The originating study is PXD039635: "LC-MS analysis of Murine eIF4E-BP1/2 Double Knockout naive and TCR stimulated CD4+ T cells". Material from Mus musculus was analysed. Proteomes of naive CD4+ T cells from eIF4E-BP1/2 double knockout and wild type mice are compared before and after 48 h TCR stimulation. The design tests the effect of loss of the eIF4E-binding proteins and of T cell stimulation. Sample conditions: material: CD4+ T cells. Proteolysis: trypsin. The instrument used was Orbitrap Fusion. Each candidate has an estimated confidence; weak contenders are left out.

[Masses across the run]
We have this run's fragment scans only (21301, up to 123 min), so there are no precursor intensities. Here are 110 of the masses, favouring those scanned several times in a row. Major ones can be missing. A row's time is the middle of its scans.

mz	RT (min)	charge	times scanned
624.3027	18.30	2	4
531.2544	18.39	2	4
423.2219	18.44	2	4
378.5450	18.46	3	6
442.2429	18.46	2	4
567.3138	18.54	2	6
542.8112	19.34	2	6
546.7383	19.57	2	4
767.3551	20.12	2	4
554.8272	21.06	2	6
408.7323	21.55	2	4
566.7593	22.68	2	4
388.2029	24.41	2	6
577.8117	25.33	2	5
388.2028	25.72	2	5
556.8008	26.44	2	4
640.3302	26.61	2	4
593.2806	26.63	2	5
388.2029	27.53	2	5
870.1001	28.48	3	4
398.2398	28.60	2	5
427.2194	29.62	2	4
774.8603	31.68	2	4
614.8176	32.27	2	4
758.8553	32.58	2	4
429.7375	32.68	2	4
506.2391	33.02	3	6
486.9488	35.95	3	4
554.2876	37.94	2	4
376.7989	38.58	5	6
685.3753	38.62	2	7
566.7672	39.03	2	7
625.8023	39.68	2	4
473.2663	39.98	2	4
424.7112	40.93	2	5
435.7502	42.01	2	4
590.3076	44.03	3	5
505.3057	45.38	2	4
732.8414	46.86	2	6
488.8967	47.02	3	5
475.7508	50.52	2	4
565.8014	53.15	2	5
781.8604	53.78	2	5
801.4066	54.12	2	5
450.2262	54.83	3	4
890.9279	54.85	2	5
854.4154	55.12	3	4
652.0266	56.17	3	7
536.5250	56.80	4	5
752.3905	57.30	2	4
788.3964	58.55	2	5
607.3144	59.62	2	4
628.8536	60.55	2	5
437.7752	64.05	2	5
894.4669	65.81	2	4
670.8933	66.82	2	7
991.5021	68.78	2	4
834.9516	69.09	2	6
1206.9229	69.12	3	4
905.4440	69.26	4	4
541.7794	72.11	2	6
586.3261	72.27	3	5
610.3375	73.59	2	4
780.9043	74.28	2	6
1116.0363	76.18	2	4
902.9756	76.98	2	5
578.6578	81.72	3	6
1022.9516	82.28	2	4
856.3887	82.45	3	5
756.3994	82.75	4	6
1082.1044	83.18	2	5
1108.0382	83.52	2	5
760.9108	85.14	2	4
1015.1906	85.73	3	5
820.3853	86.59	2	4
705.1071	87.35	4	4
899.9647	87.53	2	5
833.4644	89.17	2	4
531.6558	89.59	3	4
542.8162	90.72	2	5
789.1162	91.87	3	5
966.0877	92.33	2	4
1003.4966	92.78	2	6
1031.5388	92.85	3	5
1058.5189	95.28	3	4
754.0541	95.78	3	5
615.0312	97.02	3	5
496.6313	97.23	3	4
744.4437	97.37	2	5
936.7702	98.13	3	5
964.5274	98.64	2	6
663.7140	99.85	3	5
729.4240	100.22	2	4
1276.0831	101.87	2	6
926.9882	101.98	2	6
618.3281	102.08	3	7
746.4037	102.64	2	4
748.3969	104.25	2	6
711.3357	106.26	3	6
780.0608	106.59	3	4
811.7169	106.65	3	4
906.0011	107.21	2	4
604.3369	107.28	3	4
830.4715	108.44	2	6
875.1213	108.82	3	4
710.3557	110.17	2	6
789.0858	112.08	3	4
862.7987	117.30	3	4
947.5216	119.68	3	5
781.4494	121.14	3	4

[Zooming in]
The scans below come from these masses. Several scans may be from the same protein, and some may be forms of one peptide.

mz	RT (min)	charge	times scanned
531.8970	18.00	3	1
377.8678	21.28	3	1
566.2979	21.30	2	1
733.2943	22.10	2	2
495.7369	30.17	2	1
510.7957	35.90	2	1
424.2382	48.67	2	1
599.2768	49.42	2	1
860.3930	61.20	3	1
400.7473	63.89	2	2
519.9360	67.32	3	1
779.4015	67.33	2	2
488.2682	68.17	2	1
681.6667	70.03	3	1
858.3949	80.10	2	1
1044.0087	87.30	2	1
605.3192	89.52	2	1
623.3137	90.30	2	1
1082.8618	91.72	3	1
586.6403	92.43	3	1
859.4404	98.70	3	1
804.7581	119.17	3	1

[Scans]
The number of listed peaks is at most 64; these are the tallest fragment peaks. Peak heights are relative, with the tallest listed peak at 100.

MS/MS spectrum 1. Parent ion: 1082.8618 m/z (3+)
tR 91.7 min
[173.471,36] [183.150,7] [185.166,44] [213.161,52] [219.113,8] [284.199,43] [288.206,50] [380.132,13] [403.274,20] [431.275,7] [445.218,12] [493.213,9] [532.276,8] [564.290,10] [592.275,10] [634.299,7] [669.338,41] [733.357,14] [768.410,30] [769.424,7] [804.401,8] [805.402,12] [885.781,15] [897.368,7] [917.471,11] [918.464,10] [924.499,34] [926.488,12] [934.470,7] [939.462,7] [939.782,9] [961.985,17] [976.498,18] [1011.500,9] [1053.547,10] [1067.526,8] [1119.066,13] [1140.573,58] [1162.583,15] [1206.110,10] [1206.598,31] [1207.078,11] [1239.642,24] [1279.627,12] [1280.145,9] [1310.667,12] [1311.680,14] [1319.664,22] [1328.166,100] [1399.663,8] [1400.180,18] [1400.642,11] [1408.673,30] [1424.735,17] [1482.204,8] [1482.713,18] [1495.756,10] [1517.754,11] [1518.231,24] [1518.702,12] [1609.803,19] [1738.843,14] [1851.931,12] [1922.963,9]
Likeliest peptide: LVAFC[Carboxymethyl]PFSSSQVALENANAVSEGVVHEDLR - secure
Source protein: Nucleolar protein 56 (Nop56, Q9D6Z1)
Interpreted peaks: a2 at 185.166; b2 at 213.161; int AF at 219.113; b3 at 284.199; y2 at 288.206; int AFC[Carboxymethyl] at 380.132; a4 at 403.274; b4 at 431.275; y4 at 532.276; a5 at 564.290; b5 at 592.275; y5 at 669.338; y6 at 768.410; y15++ at 805.402; y17-H2O++ at 917.471; y8 at 924.499; y18++ at 961.985; y9 at 1053.547; y21++ at 1119.066; y10 at 1140.573; y22++ at 1162.583; y23++ at 1206.110; y11 at 1239.642; y24++ at 1279.627; y12 at 1310.667; y12 M+1 at 1311.680; y25-NH3++ at 1319.664; y25++ at 1328.166; y26-H2O++ at 1399.663; y26-NH3++ at 1400.180; y26++ at 1408.673; y13 at 1424.735; y27++ at 1482.204; y27++ M+1 at 1482.713; y14 at 1495.756; y15 at 1609.803; y16 at 1738.843; y17 at 1851.931; y18 at 1922.963

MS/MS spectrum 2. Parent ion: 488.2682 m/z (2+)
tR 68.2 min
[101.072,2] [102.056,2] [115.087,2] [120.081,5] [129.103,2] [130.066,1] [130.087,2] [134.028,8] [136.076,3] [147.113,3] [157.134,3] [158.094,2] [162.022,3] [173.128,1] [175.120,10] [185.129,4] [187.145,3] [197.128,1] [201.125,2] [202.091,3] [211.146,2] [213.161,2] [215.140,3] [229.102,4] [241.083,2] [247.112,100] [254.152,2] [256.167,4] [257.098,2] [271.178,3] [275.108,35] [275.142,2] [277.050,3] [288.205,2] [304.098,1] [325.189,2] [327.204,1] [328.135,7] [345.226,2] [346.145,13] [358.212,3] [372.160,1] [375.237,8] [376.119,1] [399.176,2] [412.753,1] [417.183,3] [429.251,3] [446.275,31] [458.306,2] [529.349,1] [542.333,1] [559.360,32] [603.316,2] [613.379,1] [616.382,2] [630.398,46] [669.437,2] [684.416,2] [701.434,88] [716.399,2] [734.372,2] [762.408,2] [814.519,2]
Likeliest peptide: C[Carboxymethyl]LAALASLR - secure
Source protein: Interleukin enhancer-binding factor 3 (Ilf3, Q9Z1X4)
Interpreted peaks: a1 at 134.028; int LA-CO at 157.134; y1-NH3 at 158.094; int SL-CO at 173.128; y1 at 175.120; int LA at 185.129; int SL at 201.125; a2 at 247.112; int LAA at 256.167; b2-H2O at 257.098; y2-NH3 at 271.178; b2 at 275.108; y2 at 288.205; int AALA at 327.204; b3-H2O at 328.135; b3 at 346.145; y3-NH3 at 358.212; y3 at 375.237; b4-H2O at 399.176; b4 at 417.183; y4-NH3 at 429.251; y4 at 446.275; y5-NH3 at 542.333; y5 at 559.360; y6 at 630.398; y7 at 701.434; y8 at 814.519

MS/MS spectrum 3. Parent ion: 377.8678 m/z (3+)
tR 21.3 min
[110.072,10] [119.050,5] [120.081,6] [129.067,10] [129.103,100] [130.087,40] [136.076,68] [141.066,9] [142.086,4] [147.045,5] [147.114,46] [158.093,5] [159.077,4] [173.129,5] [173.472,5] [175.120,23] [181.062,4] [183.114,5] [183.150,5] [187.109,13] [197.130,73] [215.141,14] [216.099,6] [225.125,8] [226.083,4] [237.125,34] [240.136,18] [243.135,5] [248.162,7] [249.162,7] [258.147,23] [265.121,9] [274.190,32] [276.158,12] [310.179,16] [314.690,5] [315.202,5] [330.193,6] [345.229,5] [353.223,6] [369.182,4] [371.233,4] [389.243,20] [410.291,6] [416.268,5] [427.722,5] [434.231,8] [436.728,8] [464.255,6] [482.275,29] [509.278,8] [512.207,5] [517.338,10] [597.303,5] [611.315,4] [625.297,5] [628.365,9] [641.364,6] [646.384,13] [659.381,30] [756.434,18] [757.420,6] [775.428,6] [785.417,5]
Likeliest peptide: ELNEEKLEK - secure
Source protein: Nucleolar protein 56 (Nop56, Q9D6Z1)
Interpreted peaks: y1-H2O at 129.103; y1-NH3 at 130.087; y1 at 147.114; a2 at 215.141; b2-H2O at 225.125; b2 at 243.135; y2-H2O at 258.147; y2 at 276.158; y5-H2O++ at 314.690; y3-H2O at 371.233; y3 at 389.243; y7-NH3++ at 436.728; y4 at 517.338; y5-H2O at 628.365; y5 at 646.384; y6-H2O at 757.420; y6 at 775.428

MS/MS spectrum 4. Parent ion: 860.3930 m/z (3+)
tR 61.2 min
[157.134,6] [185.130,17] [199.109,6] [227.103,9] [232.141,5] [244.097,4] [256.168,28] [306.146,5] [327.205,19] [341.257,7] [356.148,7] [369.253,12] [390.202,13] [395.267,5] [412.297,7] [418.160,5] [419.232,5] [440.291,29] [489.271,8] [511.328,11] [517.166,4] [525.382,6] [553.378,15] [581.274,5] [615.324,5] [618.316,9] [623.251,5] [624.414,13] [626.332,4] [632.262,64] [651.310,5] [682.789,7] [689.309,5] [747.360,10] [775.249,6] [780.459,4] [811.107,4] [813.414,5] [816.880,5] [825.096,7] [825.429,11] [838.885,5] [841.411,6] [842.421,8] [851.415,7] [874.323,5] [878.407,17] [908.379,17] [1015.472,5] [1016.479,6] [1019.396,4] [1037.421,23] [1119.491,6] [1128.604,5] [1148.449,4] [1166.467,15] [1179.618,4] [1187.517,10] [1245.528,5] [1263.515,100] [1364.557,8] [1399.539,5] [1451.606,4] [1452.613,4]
Likeliest peptide: LAALALASSENSSTPEEC[Carboxymethyl]EEVNEK - secure
Source protein: Nucleolar protein 56 (Nop56, Q9D6Z1)
Interpreted peaks: a2 at 157.134; b2 at 185.130; int TP at 199.109; int PE at 227.103; int EN at 244.097; b3 at 256.168; int AALA at 327.205; a4 at 341.257; int PEE at 356.148; b4 at 369.253; y3 at 390.202; a5 at 412.297; int SSEN at 418.160; b5 at 440.291; y4 at 489.271; int PEEC[Carboxymethyl] at 517.166; a6 at 525.382; b6 at 553.378; y5 at 618.316; y10-H2O++ at 623.251; b7 at 624.414; y10++ at 632.262; y11++ at 682.789; y6 at 747.360; int PEEC[Carboxymethyl]EE at 775.249; b9-H2O at 780.459; y7 at 908.379; y8-H2O at 1019.396; y8 at 1037.421; b12 at 1128.604; y9-H2O at 1148.449; y9 at 1166.467; y10 at 1263.515; y11 at 1364.557; y12 at 1451.606; y12 M+1 at 1452.613

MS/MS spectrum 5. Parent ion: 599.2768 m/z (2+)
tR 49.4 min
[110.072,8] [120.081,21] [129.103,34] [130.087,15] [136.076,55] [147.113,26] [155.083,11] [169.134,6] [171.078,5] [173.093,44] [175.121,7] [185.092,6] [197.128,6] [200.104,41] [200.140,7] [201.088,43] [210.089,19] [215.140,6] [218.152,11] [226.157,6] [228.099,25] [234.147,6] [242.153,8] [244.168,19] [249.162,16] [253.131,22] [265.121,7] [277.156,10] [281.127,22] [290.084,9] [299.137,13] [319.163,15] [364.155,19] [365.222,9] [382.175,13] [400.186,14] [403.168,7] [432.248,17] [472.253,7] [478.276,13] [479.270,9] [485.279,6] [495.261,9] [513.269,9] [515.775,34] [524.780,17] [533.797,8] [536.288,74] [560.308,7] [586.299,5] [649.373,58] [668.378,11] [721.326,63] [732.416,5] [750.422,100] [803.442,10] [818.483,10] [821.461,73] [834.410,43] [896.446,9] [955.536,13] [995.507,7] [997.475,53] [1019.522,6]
Likeliest peptide: AEYLC[Carboxymethyl]QIGDK - secure
Source protein: 26S proteasome non-ATPase regulatory subunit 6 (Psmd6, Q99JI4)
Interpreted peaks: y1-H2O at 129.103; y1-NH3 at 130.087; Imm-Y at 136.076; y1 at 147.113; a2 at 173.093; b2 at 201.088; y3 at 319.163; b3 at 364.155; int LC[Carboxymethyl]Q at 403.168; y4 at 432.248; y5 at 560.308; y6 at 721.326; y7 at 834.410; y8 at 997.475

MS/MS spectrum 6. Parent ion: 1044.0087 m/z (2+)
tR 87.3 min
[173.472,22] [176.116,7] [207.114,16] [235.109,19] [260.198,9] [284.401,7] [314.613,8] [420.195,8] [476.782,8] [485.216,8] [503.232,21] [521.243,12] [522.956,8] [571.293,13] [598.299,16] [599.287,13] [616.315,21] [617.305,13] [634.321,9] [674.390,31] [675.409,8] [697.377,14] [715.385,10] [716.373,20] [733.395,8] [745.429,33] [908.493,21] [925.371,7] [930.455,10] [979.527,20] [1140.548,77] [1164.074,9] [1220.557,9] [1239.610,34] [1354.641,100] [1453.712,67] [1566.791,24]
Likeliest peptide: SFANTLVDVC[Carboxymethyl]AYAGSGNVLK - secure
Source protein: 26S proteasome non-ATPase regulatory subunit 2 (Psmd2, Q8VDM4)
Interpreted peaks: a2 at 207.114; b2 at 235.109; y2 at 260.198; b4 at 420.195; b5-H2O at 503.232; b5 at 521.243; b6-H2O at 616.315; b6-NH3 at 617.305; b6 at 634.321; y7 at 674.390; b7-H2O at 715.385; b7-NH3 at 716.373; b7 at 733.395; y8 at 745.429; y9 at 908.493; b9-NH3 at 930.455; y10 at 979.527; y11 at 1140.548; y12 at 1239.610; y13 at 1354.641; y14 at 1453.712; y15 at 1566.791

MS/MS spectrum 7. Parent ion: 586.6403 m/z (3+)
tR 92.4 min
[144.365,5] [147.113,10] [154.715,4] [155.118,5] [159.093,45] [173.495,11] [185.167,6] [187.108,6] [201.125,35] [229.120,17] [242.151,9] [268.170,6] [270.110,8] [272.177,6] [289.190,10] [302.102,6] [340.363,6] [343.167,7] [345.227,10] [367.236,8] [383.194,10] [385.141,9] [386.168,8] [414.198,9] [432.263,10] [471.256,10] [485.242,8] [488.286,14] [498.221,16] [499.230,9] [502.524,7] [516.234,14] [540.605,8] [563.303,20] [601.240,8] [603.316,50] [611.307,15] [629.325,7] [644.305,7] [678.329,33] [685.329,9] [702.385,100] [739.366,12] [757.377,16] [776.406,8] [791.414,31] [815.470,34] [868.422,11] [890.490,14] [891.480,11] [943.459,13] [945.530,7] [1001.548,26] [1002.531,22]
Likeliest peptide: LDEGTIQWIVDQAAAK - secure
Source protein: Myotubularin-related protein 5 (Sbf1, Q6ZPE2)
Interpreted peaks: y1 at 147.113; Imm-W at 159.093; a2 at 201.125; b2 at 229.120; int IQ at 242.151; y3 at 289.190; int DQAA at 386.168; y5-NH3 at 471.256; y5 at 488.286; b5-H2O at 498.221; b5 at 516.234; y6 at 603.316; b6-H2O at 611.307; b6 at 629.325; y7 at 702.385; b7-H2O at 739.366; b7 at 757.377; y8 at 815.470; b8 at 943.459; y9 at 1001.548
Another precursor seems to contribute: GDEEGIPAVVIDMSGLR/3 at m/z 586.63, with b3 at 302.102; y3 at 345.227; y4 at 432.263; y5 at 563.303; y6 at 678.329; y7 at 791.414

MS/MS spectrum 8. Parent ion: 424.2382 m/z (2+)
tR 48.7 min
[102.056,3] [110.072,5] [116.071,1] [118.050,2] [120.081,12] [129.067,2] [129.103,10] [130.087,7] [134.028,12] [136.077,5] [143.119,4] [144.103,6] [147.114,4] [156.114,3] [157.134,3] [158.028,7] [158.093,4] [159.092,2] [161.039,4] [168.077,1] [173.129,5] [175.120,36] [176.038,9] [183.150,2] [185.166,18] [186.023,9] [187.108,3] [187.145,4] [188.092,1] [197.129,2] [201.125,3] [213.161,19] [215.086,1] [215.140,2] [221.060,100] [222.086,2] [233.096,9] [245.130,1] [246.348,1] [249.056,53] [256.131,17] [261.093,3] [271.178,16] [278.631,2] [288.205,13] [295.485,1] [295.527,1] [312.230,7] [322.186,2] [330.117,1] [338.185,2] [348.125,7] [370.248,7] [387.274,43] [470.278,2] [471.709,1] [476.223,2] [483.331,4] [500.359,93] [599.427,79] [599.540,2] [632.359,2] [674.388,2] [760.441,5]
Likeliest peptide: SC[Carboxymethyl]VIVIR - probable; SC[Carboxymethyl]VIVLR - outside chance
The sequence fits with Ile and with Leu.
Source protein: Interleukin enhancer-binding factor 3 (Ilf3, Q9Z1X4) (or a close relative)
Interpreted peaks (first sequence): y1-NH3 at 158.093; y1 at 175.120; int VI-CO at 185.166; int VI at 213.161; a2 at 221.060; int C[Carboxymethyl]V-CO at 233.096; b2 at 249.056; int C[Carboxymethyl]V at 261.093; y2-NH3 at 271.178; y2 at 288.205; int VIV at 312.230; b3-H2O at 330.117; b3 at 348.125; y3-NH3 at 370.248; y3 at 387.274; y4-NH3 at 483.331; y4 at 500.359; y5 at 599.427; y6 at 760.441

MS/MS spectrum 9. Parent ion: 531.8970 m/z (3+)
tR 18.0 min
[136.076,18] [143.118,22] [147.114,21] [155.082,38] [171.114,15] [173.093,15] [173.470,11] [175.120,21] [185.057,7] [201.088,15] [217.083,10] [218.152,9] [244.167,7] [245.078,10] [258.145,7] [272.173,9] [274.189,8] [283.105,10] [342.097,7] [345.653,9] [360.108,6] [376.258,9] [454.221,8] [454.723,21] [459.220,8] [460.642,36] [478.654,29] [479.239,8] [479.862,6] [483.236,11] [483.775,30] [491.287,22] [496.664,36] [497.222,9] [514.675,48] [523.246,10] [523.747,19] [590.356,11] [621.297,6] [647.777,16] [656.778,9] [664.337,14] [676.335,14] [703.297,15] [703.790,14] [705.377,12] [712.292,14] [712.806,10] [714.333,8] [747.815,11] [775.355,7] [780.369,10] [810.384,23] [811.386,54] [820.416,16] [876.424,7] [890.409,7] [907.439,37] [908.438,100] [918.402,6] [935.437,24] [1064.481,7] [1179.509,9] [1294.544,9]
Likeliest peptide: VAEDDEDDDVDTKK - secure
Source protein: Prothymosin alpha (Ptma, P26350)
Interpreted peaks: a2 at 143.118; y1 at 147.114; b2 at 171.114; int EDD-H2O at 342.097; int EDD at 360.108; y3 at 376.258; y8-H2O++ at 459.220; y4 at 491.287; y9-H2O++ at 523.747; y5 at 590.356; y11++ at 647.777; y12-H2O++ at 703.297; y12-NH3++ at 703.790; y6 at 705.377; y12++ at 712.292; y13++ at 747.815; y7 at 820.416; y8-NH3 at 918.402; y8 at 935.437; y9 at 1064.481; y10 at 1179.509; y11 at 1294.544

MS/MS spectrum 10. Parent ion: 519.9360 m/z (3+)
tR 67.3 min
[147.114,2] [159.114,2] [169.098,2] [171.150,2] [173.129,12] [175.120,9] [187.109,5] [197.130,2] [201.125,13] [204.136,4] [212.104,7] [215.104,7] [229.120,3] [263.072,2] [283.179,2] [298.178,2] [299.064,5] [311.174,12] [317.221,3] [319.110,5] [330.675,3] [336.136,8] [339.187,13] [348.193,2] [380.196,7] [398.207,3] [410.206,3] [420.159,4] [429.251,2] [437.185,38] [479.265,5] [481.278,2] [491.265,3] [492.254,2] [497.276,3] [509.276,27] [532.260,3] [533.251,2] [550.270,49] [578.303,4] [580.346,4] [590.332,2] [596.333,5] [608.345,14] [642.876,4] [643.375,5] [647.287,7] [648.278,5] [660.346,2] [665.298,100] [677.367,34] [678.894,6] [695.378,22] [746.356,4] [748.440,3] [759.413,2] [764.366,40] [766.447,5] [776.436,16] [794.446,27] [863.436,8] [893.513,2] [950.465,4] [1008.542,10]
Likeliest peptide: VPTPNVSVVDLTC[Carboxymethyl]R - secure
Source protein: Glyceraldehyde-3-phosphate dehydrogenase (Gapdh, P16858) (or a close relative)
Interpreted peaks: int VS-CO at 159.114; int VS-H2O at 169.098; y1 at 175.120; int VS at 187.109; b2 at 197.130; int DL-CO at 201.125; int PN at 212.104; int VD at 215.104; int DL at 229.120; int TC[Carboxymethyl] at 263.072; b3 at 298.178; int PNV at 311.174; y2-NH3 at 319.110; y2 at 336.136; int PNVS at 398.207; int PTPN at 410.206; y3-NH3 at 420.159; y3 at 437.185; a5 at 481.278; b5-H2O at 491.265; b5-NH3 at 492.254; int PNVSV at 497.276; b5 at 509.276; y4-H2O at 532.260; y4 at 550.270; a6 at 580.346; b6-H2O at 590.332; b6 at 608.345; y5-H2O at 647.287; y5 at 665.298; b7-H2O at 677.367; b7 at 695.378; y6-H2O at 746.356; y6 at 764.366; a8 at 766.447; b8-H2O at 776.436; b8 at 794.446; y7 at 863.436; b9 at 893.513; y8 at 950.465; b10 at 1008.542

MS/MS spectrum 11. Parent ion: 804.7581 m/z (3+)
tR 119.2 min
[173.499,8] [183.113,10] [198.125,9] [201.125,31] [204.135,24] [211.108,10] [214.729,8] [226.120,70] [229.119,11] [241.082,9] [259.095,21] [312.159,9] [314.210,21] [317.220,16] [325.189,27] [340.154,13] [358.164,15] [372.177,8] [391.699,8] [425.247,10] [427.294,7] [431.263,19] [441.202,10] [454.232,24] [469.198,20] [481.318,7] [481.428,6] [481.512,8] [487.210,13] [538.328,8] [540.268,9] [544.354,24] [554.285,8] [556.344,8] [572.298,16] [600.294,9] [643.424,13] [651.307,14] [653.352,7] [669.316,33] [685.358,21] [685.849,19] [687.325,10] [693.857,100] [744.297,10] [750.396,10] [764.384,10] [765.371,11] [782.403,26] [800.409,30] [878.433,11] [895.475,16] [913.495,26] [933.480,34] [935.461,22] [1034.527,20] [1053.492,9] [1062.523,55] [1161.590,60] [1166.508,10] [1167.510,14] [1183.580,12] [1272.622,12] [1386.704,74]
Likeliest peptide: EVEEISLLLPQVEEC[Carboxymethyl]VLNLGK - secure
Source protein: Nucleolar protein 56 (Nop56, Q9D6Z1)
Interpreted peaks: int PQ-CO at 198.125; a2 at 201.125; y2 at 204.135; b2-H2O at 211.108; int PQ at 226.120; b2 at 229.119; int EE-H2O at 241.082; int EE at 259.095; int ISL at 314.210; y3 at 317.220; int PQV at 325.189; b3-H2O at 340.154; b3 at 358.164; int EEI at 372.177; int ISLL at 427.294; y4 at 431.263; int PQVE at 454.232; b4-H2O at 469.198; b4 at 487.210; y5 at 544.354; y10-H2O++ at 572.298; b5 at 600.294; y6 at 643.424; b6-H2O at 669.316; b6 at 687.325; y12++ at 693.857; int PQVEEC[Carboxymethyl] at 744.297; y13++ at 750.396; b7-H2O at 782.403; b7 at 800.409; b8-H2O at 895.475; b8 at 913.495; y8 at 933.480; y9 at 1062.523; y10 at 1161.590; y11-NH3 at 1272.622; y12 at 1386.704

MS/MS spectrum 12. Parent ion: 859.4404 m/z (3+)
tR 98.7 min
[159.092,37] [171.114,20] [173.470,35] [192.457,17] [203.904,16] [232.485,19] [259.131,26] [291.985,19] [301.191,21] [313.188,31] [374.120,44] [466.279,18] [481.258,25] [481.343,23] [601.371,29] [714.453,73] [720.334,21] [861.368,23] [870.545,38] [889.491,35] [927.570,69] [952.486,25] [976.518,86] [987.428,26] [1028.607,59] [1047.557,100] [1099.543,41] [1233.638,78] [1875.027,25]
Likeliest peptide: IGAAIQEELGYNC[Carboxymethyl]QTGGVIAEILR - probable
Source protein: Nucleolar protein 56 (Nop56, Q9D6Z1)
Interpreted peaks: b2 at 171.114; y5++ at 301.191; b4 at 313.188; y5 at 601.371; y6 at 714.453; y8 at 870.545; y9 at 927.570; y10 at 1028.607

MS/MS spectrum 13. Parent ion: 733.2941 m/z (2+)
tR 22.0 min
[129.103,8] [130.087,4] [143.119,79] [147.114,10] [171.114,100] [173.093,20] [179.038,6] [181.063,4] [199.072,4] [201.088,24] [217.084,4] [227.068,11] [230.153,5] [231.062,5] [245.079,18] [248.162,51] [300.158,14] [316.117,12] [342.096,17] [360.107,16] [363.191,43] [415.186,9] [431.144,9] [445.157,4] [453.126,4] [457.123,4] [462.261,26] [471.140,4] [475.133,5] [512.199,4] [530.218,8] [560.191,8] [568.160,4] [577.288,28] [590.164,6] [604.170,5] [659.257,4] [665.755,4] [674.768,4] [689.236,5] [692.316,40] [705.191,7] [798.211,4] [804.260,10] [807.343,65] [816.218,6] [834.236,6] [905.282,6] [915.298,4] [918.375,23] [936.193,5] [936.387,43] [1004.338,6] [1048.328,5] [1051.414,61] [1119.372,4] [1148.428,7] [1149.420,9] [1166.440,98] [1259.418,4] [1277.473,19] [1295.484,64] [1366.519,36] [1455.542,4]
Against scan 9, this peptide measures about 128.10 Da lighter. Shared peaks include scan 9's b2 and y1. Shifted by that mass: scan 9's y3 to 248.162 (y2 here), y4 to 363.191 (y3 here), y5 to 462.261 (y4 here), y6 to 577.288 (y5 here), y7 to 692.316 (y6 here).
Likeliest peptide: VAEDDEDDDVDTK - secure
Source protein: Prothymosin alpha (Ptma, P26350)
Interpreted peaks: y1-H2O at 129.103; y1-NH3 at 130.087; a2 at 143.119; y1 at 147.114; b2 at 171.114; int AE-CO at 173.093; int DT-H2O at 199.072; int AE at 201.088; int DT at 217.084; int ED-H2O at 227.068; y2-H2O at 230.153; int DD at 231.062; int ED at 245.079; y2 at 248.162; b3 at 300.158; int AED at 316.117; int EDD-H2O at 342.096; int EDD at 360.107; y3 at 363.191; b4 at 415.186; int AEDD at 431.144; int DDDV at 445.157; y4 at 462.261; int DDED at 475.133; b5-H2O at 512.199; b5 at 530.218; y5 at 577.288; b6 at 659.257; y6 at 692.316; y7 at 807.343; y8-H2O at 918.375; y8 at 936.387; b9 at 1004.338; y9 at 1051.414; y10-H2O at 1148.428; y10-NH3 at 1149.420; y10 at 1166.440; y11-H2O at 1277.473; y11 at 1295.484; y12 at 1366.519

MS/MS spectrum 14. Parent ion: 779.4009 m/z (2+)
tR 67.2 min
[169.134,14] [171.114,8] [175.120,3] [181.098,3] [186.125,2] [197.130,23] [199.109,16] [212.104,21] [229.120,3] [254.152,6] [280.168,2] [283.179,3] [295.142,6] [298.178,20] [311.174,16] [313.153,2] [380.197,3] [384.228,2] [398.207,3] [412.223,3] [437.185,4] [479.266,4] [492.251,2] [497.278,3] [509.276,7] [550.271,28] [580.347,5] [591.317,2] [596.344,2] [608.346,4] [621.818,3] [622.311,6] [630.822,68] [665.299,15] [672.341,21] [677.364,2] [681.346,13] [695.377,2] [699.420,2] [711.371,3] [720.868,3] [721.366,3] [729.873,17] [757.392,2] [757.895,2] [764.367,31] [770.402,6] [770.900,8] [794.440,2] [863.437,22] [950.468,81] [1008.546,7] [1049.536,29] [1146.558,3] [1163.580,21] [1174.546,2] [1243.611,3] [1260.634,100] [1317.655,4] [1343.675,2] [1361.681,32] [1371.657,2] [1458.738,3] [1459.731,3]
The same neutral mass as scan 10, in a different charge state and at about the same time. The peaks in common include scan 10's b10, y1, y3, y4, y5, y6, y7 and y8.
Likeliest peptide: VPTPNVSVVDLTC[Carboxymethyl]R - secure
Source protein: Glyceraldehyde-3-phosphate dehydrogenase (Gapdh, P16858) (or a close relative)
Interpreted peaks: a2 at 169.134; int PT-CO at 171.114; y1 at 175.120; int PT-H2O at 181.098; b2 at 197.130; int PT at 199.109; int PN at 212.104; int DL at 229.120; b3-H2O at 280.168; int TPN-H2O at 295.142; b3 at 298.178; int PNV at 311.174; int TPN at 313.153; int PNVS at 398.207; int TPNV at 412.223; y3 at 437.185; b5-NH3 at 492.251; int PNVSV at 497.278; b5 at 509.276; y4 at 550.271; a6 at 580.347; b6-NH3 at 591.317; int PNVSVV at 596.344; b6 at 608.346; y11-H2O++ at 621.818; y11-NH3++ at 622.311; y11++ at 630.822; y5 at 665.299; y12-H2O++ at 672.341; b7-H2O at 677.364; y12++ at 681.346; b7 at 695.377; y13-H2O++ at 720.868; y13-NH3++ at 721.366; y13++ at 729.873; y6 at 764.367; precursor-H2O++ at 770.402; precursor-NH3++ at 770.900; b8 at 794.440; y7 at 863.437; y8 at 950.468; b10 at 1008.546; y9 at 1049.536; y10-NH3 at 1146.558; y10 at 1163.580; y11-NH3 at 1243.611; y11 at 1260.634; y12-H2O at 1343.675; y12 at 1361.681; y13 at 1458.738; y13 M+1 at 1459.731

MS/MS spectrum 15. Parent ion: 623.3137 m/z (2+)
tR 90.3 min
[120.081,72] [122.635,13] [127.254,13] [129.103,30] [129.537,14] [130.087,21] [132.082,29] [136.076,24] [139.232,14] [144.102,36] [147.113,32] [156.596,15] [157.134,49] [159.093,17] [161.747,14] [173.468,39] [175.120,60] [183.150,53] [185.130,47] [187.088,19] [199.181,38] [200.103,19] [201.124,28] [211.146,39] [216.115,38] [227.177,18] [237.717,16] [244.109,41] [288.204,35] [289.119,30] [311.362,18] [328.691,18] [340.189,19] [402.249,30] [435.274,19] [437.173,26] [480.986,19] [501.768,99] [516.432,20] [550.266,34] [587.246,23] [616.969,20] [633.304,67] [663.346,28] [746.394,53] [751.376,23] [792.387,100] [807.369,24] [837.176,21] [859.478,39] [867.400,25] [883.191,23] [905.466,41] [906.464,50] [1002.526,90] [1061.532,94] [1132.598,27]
Likeliest peptide: GWPLELLC[Carboxymethyl]EK - probable; GWPLELIC[Carboxymethyl]EK - outside chance
The sequence fits with Ile and with Leu.
Source protein: Interleukin enhancer-binding factor 3 (Ilf3, Q9Z1X4) (or a close relative)
Interpreted peaks (first sequence): y1-H2O at 129.103; y1-NH3 at 130.087; y1 at 147.113; Imm-W at 159.093; a2 at 216.115; b2 at 244.109; int PLE at 340.189; y3 at 437.173; y8++ at 501.768; y4 at 550.266; y5 at 663.346; y6 at 792.387; y7 at 905.466; y8 at 1002.526

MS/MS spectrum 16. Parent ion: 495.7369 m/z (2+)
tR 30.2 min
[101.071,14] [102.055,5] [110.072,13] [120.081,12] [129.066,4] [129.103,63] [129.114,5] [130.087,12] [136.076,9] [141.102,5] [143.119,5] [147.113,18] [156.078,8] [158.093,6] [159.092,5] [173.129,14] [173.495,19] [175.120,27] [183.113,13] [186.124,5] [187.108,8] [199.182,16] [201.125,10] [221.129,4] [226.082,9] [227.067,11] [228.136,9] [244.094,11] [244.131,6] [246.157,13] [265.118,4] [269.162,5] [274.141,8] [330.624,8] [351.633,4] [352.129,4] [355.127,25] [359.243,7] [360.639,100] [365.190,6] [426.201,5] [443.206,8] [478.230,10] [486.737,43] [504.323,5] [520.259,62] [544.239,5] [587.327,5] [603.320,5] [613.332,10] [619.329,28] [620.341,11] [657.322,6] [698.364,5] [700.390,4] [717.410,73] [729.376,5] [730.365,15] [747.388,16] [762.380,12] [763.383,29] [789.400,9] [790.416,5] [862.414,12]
Likeliest peptide: QDQVC[Carboxymethyl]IAR - secure
Source protein: Eukaryotic peptide chain release factor GTP-binding subunit ERF3A (Gspt1, Q8R050) (or a close relative)
Interpreted peaks: a1 at 101.071; Imm-R at 129.114; y1-NH3 at 158.093; y1 at 175.120; b2-H2O at 226.082; b2-NH3 at 227.067; b2 at 244.094; y2 at 246.157; b3-NH3 at 355.127; y3 at 359.243; precursor-H2O++ at 486.737; y4 at 520.259; y5 at 619.329; y6-NH3 at 730.365; y6 at 747.388; y7 at 862.414

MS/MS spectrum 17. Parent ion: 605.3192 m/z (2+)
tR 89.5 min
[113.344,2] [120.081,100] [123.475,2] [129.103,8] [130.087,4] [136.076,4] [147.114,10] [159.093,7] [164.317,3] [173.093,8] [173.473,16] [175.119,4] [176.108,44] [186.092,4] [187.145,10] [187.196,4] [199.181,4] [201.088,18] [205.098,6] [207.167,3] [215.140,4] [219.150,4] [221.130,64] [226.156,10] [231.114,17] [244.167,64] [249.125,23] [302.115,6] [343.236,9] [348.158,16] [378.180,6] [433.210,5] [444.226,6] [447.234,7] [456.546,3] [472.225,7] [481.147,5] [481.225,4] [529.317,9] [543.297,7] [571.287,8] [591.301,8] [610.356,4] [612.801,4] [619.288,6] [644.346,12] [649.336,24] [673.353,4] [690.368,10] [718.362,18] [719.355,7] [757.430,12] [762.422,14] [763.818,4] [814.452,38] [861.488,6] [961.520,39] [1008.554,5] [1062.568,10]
Likeliest peptide: FTFGLDWVPK - secure
Source protein: Ubiquitin carboxyl-terminal hydrolase 5 (Usp5, P56399)
Interpreted peaks: Imm-F at 120.081; y1-H2O at 129.103; y1-NH3 at 130.087; y1 at 147.114; Imm-W at 159.093; int FG at 205.098; a2 at 221.130; y2-H2O at 226.156; b2-H2O at 231.114; y2 at 244.167; b2 at 249.125; int DW at 302.115; y3 at 343.236; b3-H2O at 378.180; int FGLD at 433.210; int GLDW at 472.225; y4 at 529.317; y5 at 644.346; y6 at 757.430; y7 at 814.452; y8 at 961.520; y9 at 1062.568

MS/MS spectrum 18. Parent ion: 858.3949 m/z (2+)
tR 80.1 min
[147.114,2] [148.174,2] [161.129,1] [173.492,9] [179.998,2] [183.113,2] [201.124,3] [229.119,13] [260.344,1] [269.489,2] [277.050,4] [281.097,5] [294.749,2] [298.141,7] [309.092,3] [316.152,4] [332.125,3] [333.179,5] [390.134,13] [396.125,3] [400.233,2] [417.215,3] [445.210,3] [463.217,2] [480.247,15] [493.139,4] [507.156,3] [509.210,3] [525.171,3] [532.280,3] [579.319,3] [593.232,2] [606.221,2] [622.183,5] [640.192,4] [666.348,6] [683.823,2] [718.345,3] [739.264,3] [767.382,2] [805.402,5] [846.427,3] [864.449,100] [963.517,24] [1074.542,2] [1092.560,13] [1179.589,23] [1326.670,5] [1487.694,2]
Likeliest peptide: IDC[Carboxymethyl]FSEVPTSVFGEK - secure
Source protein: Nucleolar protein 56 (Nop56, Q9D6Z1)
Interpreted peaks: y1 at 147.114; a2 at 201.124; b2 at 229.119; int DC[Carboxymethyl] at 277.050; int C[Carboxymethyl]F-CO at 281.097; int C[Carboxymethyl]F at 309.092; y3-NH3 at 316.152; y3 at 333.179; b3 at 390.134; int C[Carboxymethyl]FS at 396.125; y4-NH3 at 463.217; y4 at 480.247; int C[Carboxymethyl]FSE at 525.171; int PTSVF at 532.280; y5 at 579.319; b5-H2O at 606.221; y6 at 666.348; y8 at 864.449; y9 at 963.517; y10-H2O at 1074.542; y10 at 1092.560; y11 at 1179.589; y12 at 1326.670; y13 at 1487.694

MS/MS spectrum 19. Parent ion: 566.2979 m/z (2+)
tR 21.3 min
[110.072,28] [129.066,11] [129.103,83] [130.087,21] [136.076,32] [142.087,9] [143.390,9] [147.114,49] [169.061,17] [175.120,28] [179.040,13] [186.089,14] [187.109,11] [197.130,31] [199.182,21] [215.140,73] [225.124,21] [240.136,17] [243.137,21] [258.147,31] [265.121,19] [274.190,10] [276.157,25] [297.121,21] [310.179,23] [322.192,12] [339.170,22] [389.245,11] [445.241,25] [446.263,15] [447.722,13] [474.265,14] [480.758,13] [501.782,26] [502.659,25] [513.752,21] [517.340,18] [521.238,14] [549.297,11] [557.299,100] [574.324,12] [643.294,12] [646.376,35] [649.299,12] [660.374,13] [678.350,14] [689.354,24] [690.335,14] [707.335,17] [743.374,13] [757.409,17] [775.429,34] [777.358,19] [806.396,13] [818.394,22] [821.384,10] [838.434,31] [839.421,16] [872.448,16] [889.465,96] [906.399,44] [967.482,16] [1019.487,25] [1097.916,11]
The same neutral mass as scan 3, at another charge and at about the same time. Shared peaks include scan 3's b2, y1, y2, y3, y4, y5 and y6.
Likeliest peptide: ELNEEKLEK - secure
Source protein: Nucleolar protein 56 (Nop56, Q9D6Z1)
Interpreted peaks: y1-H2O at 129.103; y1-NH3 at 130.087; y1 at 147.114; a2 at 215.140; b2-H2O at 225.124; b2 at 243.137; y2-H2O at 258.147; y2 at 276.157; b3-H2O at 339.170; y3 at 389.245; y7++ at 445.241; y8++ at 501.782; y4 at 517.340; precursor-H2O++ at 557.299; y5 at 646.376; b6 at 743.374; y6-H2O at 757.409; y6 at 775.429; b7-H2O at 838.434; b7-NH3 at 839.421; y7-NH3 at 872.448; y7 at 889.465; b8-H2O at 967.482

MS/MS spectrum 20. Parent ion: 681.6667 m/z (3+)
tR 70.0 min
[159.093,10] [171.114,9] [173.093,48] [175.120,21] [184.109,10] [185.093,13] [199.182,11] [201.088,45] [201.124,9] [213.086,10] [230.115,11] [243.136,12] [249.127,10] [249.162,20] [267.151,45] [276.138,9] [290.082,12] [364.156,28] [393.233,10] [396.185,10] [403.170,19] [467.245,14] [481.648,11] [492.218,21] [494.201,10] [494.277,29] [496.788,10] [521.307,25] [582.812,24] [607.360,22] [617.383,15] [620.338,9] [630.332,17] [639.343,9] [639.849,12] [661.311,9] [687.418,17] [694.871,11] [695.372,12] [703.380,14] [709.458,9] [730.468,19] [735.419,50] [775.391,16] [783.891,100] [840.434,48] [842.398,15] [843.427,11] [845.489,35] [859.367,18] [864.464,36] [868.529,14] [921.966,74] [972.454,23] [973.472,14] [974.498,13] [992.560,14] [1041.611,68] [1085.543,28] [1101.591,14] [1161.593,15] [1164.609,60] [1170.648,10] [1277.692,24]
Compared with scan 5, this peptide measures about 845.44 Da heavier. The peaks in common include scan 5's b2 and b3. Moved by the same mass: that scan's y1 to 992.560 (y9 here), y3 to 1164.609 (y11 here), y4 to 1277.692 (y12 here).
Likeliest peptide: AEYLC[Carboxymethyl]QIGDKEGALTAFR - secure
Source protein: 26S proteasome non-ATPase regulatory subunit 6 (Psmd6, Q99JI4)
Interpreted peaks: int IG at 171.114; a2 at 173.093; y1 at 175.120; b2 at 201.088; int C[Carboxymethyl]Q at 290.082; b3 at 364.156; y3 at 393.233; int LC[Carboxymethyl]Q at 403.170; y4 at 494.277; y9++ at 496.788; y11++ at 582.812; y5 at 607.360; y12++ at 639.343; y12++ M+1 at 639.849; y13-NH3++ at 694.871; y13-NH3++ M+1 at 695.372; y13++ at 703.380; y7 at 735.419; y14++ at 783.891; y15++ at 840.434; y8 at 864.464; y16++ at 921.966; y9 at 992.560; y11 at 1164.609; y12 at 1277.692

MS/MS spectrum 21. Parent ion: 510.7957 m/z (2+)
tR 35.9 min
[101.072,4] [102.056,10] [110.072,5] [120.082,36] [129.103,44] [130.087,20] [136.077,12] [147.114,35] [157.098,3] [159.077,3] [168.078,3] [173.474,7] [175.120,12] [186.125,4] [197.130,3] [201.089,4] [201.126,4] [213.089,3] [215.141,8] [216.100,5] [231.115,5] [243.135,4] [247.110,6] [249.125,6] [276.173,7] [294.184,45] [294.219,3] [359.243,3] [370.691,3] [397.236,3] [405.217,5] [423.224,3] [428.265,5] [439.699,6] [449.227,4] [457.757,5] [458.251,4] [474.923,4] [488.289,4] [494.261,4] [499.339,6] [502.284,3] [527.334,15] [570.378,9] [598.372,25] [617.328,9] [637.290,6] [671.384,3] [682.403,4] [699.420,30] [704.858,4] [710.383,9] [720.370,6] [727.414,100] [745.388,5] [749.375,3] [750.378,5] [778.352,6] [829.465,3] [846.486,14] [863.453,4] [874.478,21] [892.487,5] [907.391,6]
Likeliest peptide: RGTLVAEFK - secure
Source protein: T-cell surface antigen CD2 (Cd2, P08920)
Interpreted peaks: Imm-E at 102.056; Imm-F at 120.082; y1-H2O at 129.103; y1-NH3 at 130.087; y1 at 147.114; int GT at 159.077; int TL-H2O at 197.130; int AE at 201.089; int TL at 215.141; y2-H2O at 276.173; y2 at 294.184; y3-H2O at 405.217; y3 at 423.224; b4 at 428.265; y4 at 494.261; a5 at 499.339; precursor-NH3++ at 502.284; b5 at 527.334; a6 at 570.378; b6 at 598.372; a7 at 699.420; b7-NH3 at 710.383; b7 at 727.414; y8-H2O at 846.486; b8 at 874.478

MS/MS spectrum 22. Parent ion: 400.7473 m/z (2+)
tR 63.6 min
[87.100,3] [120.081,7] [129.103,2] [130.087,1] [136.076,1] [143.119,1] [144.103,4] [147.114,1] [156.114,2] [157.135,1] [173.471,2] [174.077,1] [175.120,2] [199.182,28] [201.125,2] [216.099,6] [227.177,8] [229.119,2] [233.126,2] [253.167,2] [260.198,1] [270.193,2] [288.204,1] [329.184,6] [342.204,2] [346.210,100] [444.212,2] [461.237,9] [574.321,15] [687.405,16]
Likeliest peptide: LLLEQGK - uncertain; LLDLQAK - outside chance; LLVEQAK - outside chance
The fragments do not clearly separate these candidates.
Source protein: Citrate synthase, mitochondrial (Cs, Q9CZU6) (or a close relative), if the peptide is right
Interpreted peaks (first sequence): y1-H2O at 129.103; y1-NH3 at 130.087; y1 at 147.114; a2 at 199.182; b2 at 227.177; y4-NH3 at 444.212; y4 at 461.237; y5 at 574.321; y6 at 687.405

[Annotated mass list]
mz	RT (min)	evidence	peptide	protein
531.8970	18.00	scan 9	VAEDDEDDDVDTKK	Ptma
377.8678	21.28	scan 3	ELNEEKLEK	Nop56
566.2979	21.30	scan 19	ELNEEKLEK	Nop56
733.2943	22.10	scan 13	VAEDDEDDDVDTK	Ptma
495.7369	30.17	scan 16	QDQVC[Carboxymethyl]IAR	Gspt1 (or a close relative)
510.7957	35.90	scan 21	RGTLVAEFK	Cd2
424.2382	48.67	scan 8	SC[Carboxymethyl]VIVIR	Ilf3 (or a close relative)
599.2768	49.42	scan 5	AEYLC[Carboxymethyl]QIGDK	Psmd6
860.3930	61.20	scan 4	LAALALASSENSSTPEEC[Carboxymethyl]EEVNEK	Nop56
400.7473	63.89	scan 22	LLLEQGK (only a guess)	Cs (or a close relative), if the peptide is right
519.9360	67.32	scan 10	VPTPNVSVVDLTC[Carboxymethyl]R	Gapdh (or a close relative)
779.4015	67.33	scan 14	VPTPNVSVVDLTC[Carboxymethyl]R	Gapdh (or a close relative)
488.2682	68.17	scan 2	C[Carboxymethyl]LAALASLR	Ilf3
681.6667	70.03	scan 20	AEYLC[Carboxymethyl]QIGDKEGALTAFR	Psmd6
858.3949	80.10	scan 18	IDC[Carboxymethyl]FSEVPTSVFGEK	Nop56
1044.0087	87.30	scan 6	SFANTLVDVC[Carboxymethyl]AYAGSGNVLK	Psmd2
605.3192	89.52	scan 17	FTFGLDWVPK	Usp5
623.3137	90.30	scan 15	GWPLELLC[Carboxymethyl]EK	Ilf3 (or a close relative)
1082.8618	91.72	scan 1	LVAFC[Carboxymethyl]PFSSSQVALENANAVSEGVVHEDLR	Nop56
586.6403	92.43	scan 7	LDEGTIQWIVDQAAAK	Sbf1
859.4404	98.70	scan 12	IGAAIQEELGYNC[Carboxymethyl]QTGGVIAEILR	Nop56
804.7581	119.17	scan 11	EVEEISLLLPQVEEC[Carboxymethyl]VLNLGK	Nop56

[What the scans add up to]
- Scans 1, 3, 4, 11, 12, 18 and 19: 6 peptides of Nucleolar protein 56 (Nop56, Q9D6Z1). These scans cover residues 21-41, 48-77, 100-123, 222-230, 382-396 and 454-477 of its 580 residues.
- Scans 2, 8 and 15: 3 peptides of Interleukin enhancer-binding factor 3 (Ilf3, Q9Z1X4). These scans cover residues 203-211, 225-231 and 248-257 of its 898 residues. 2 of the peptides could also come from a close relative.
- Scans 5 and 20: 2 peptides of 26S proteasome non-ATPase regulatory subunit 6 (Psmd6, Q99JI4). These scans cover residues 108-125 of its 389 residues.
- Scans 9 and 13: 2 peptides of Prothymosin alpha (Ptma, P26350). These scans cover residues 91-104 of its 111 residues.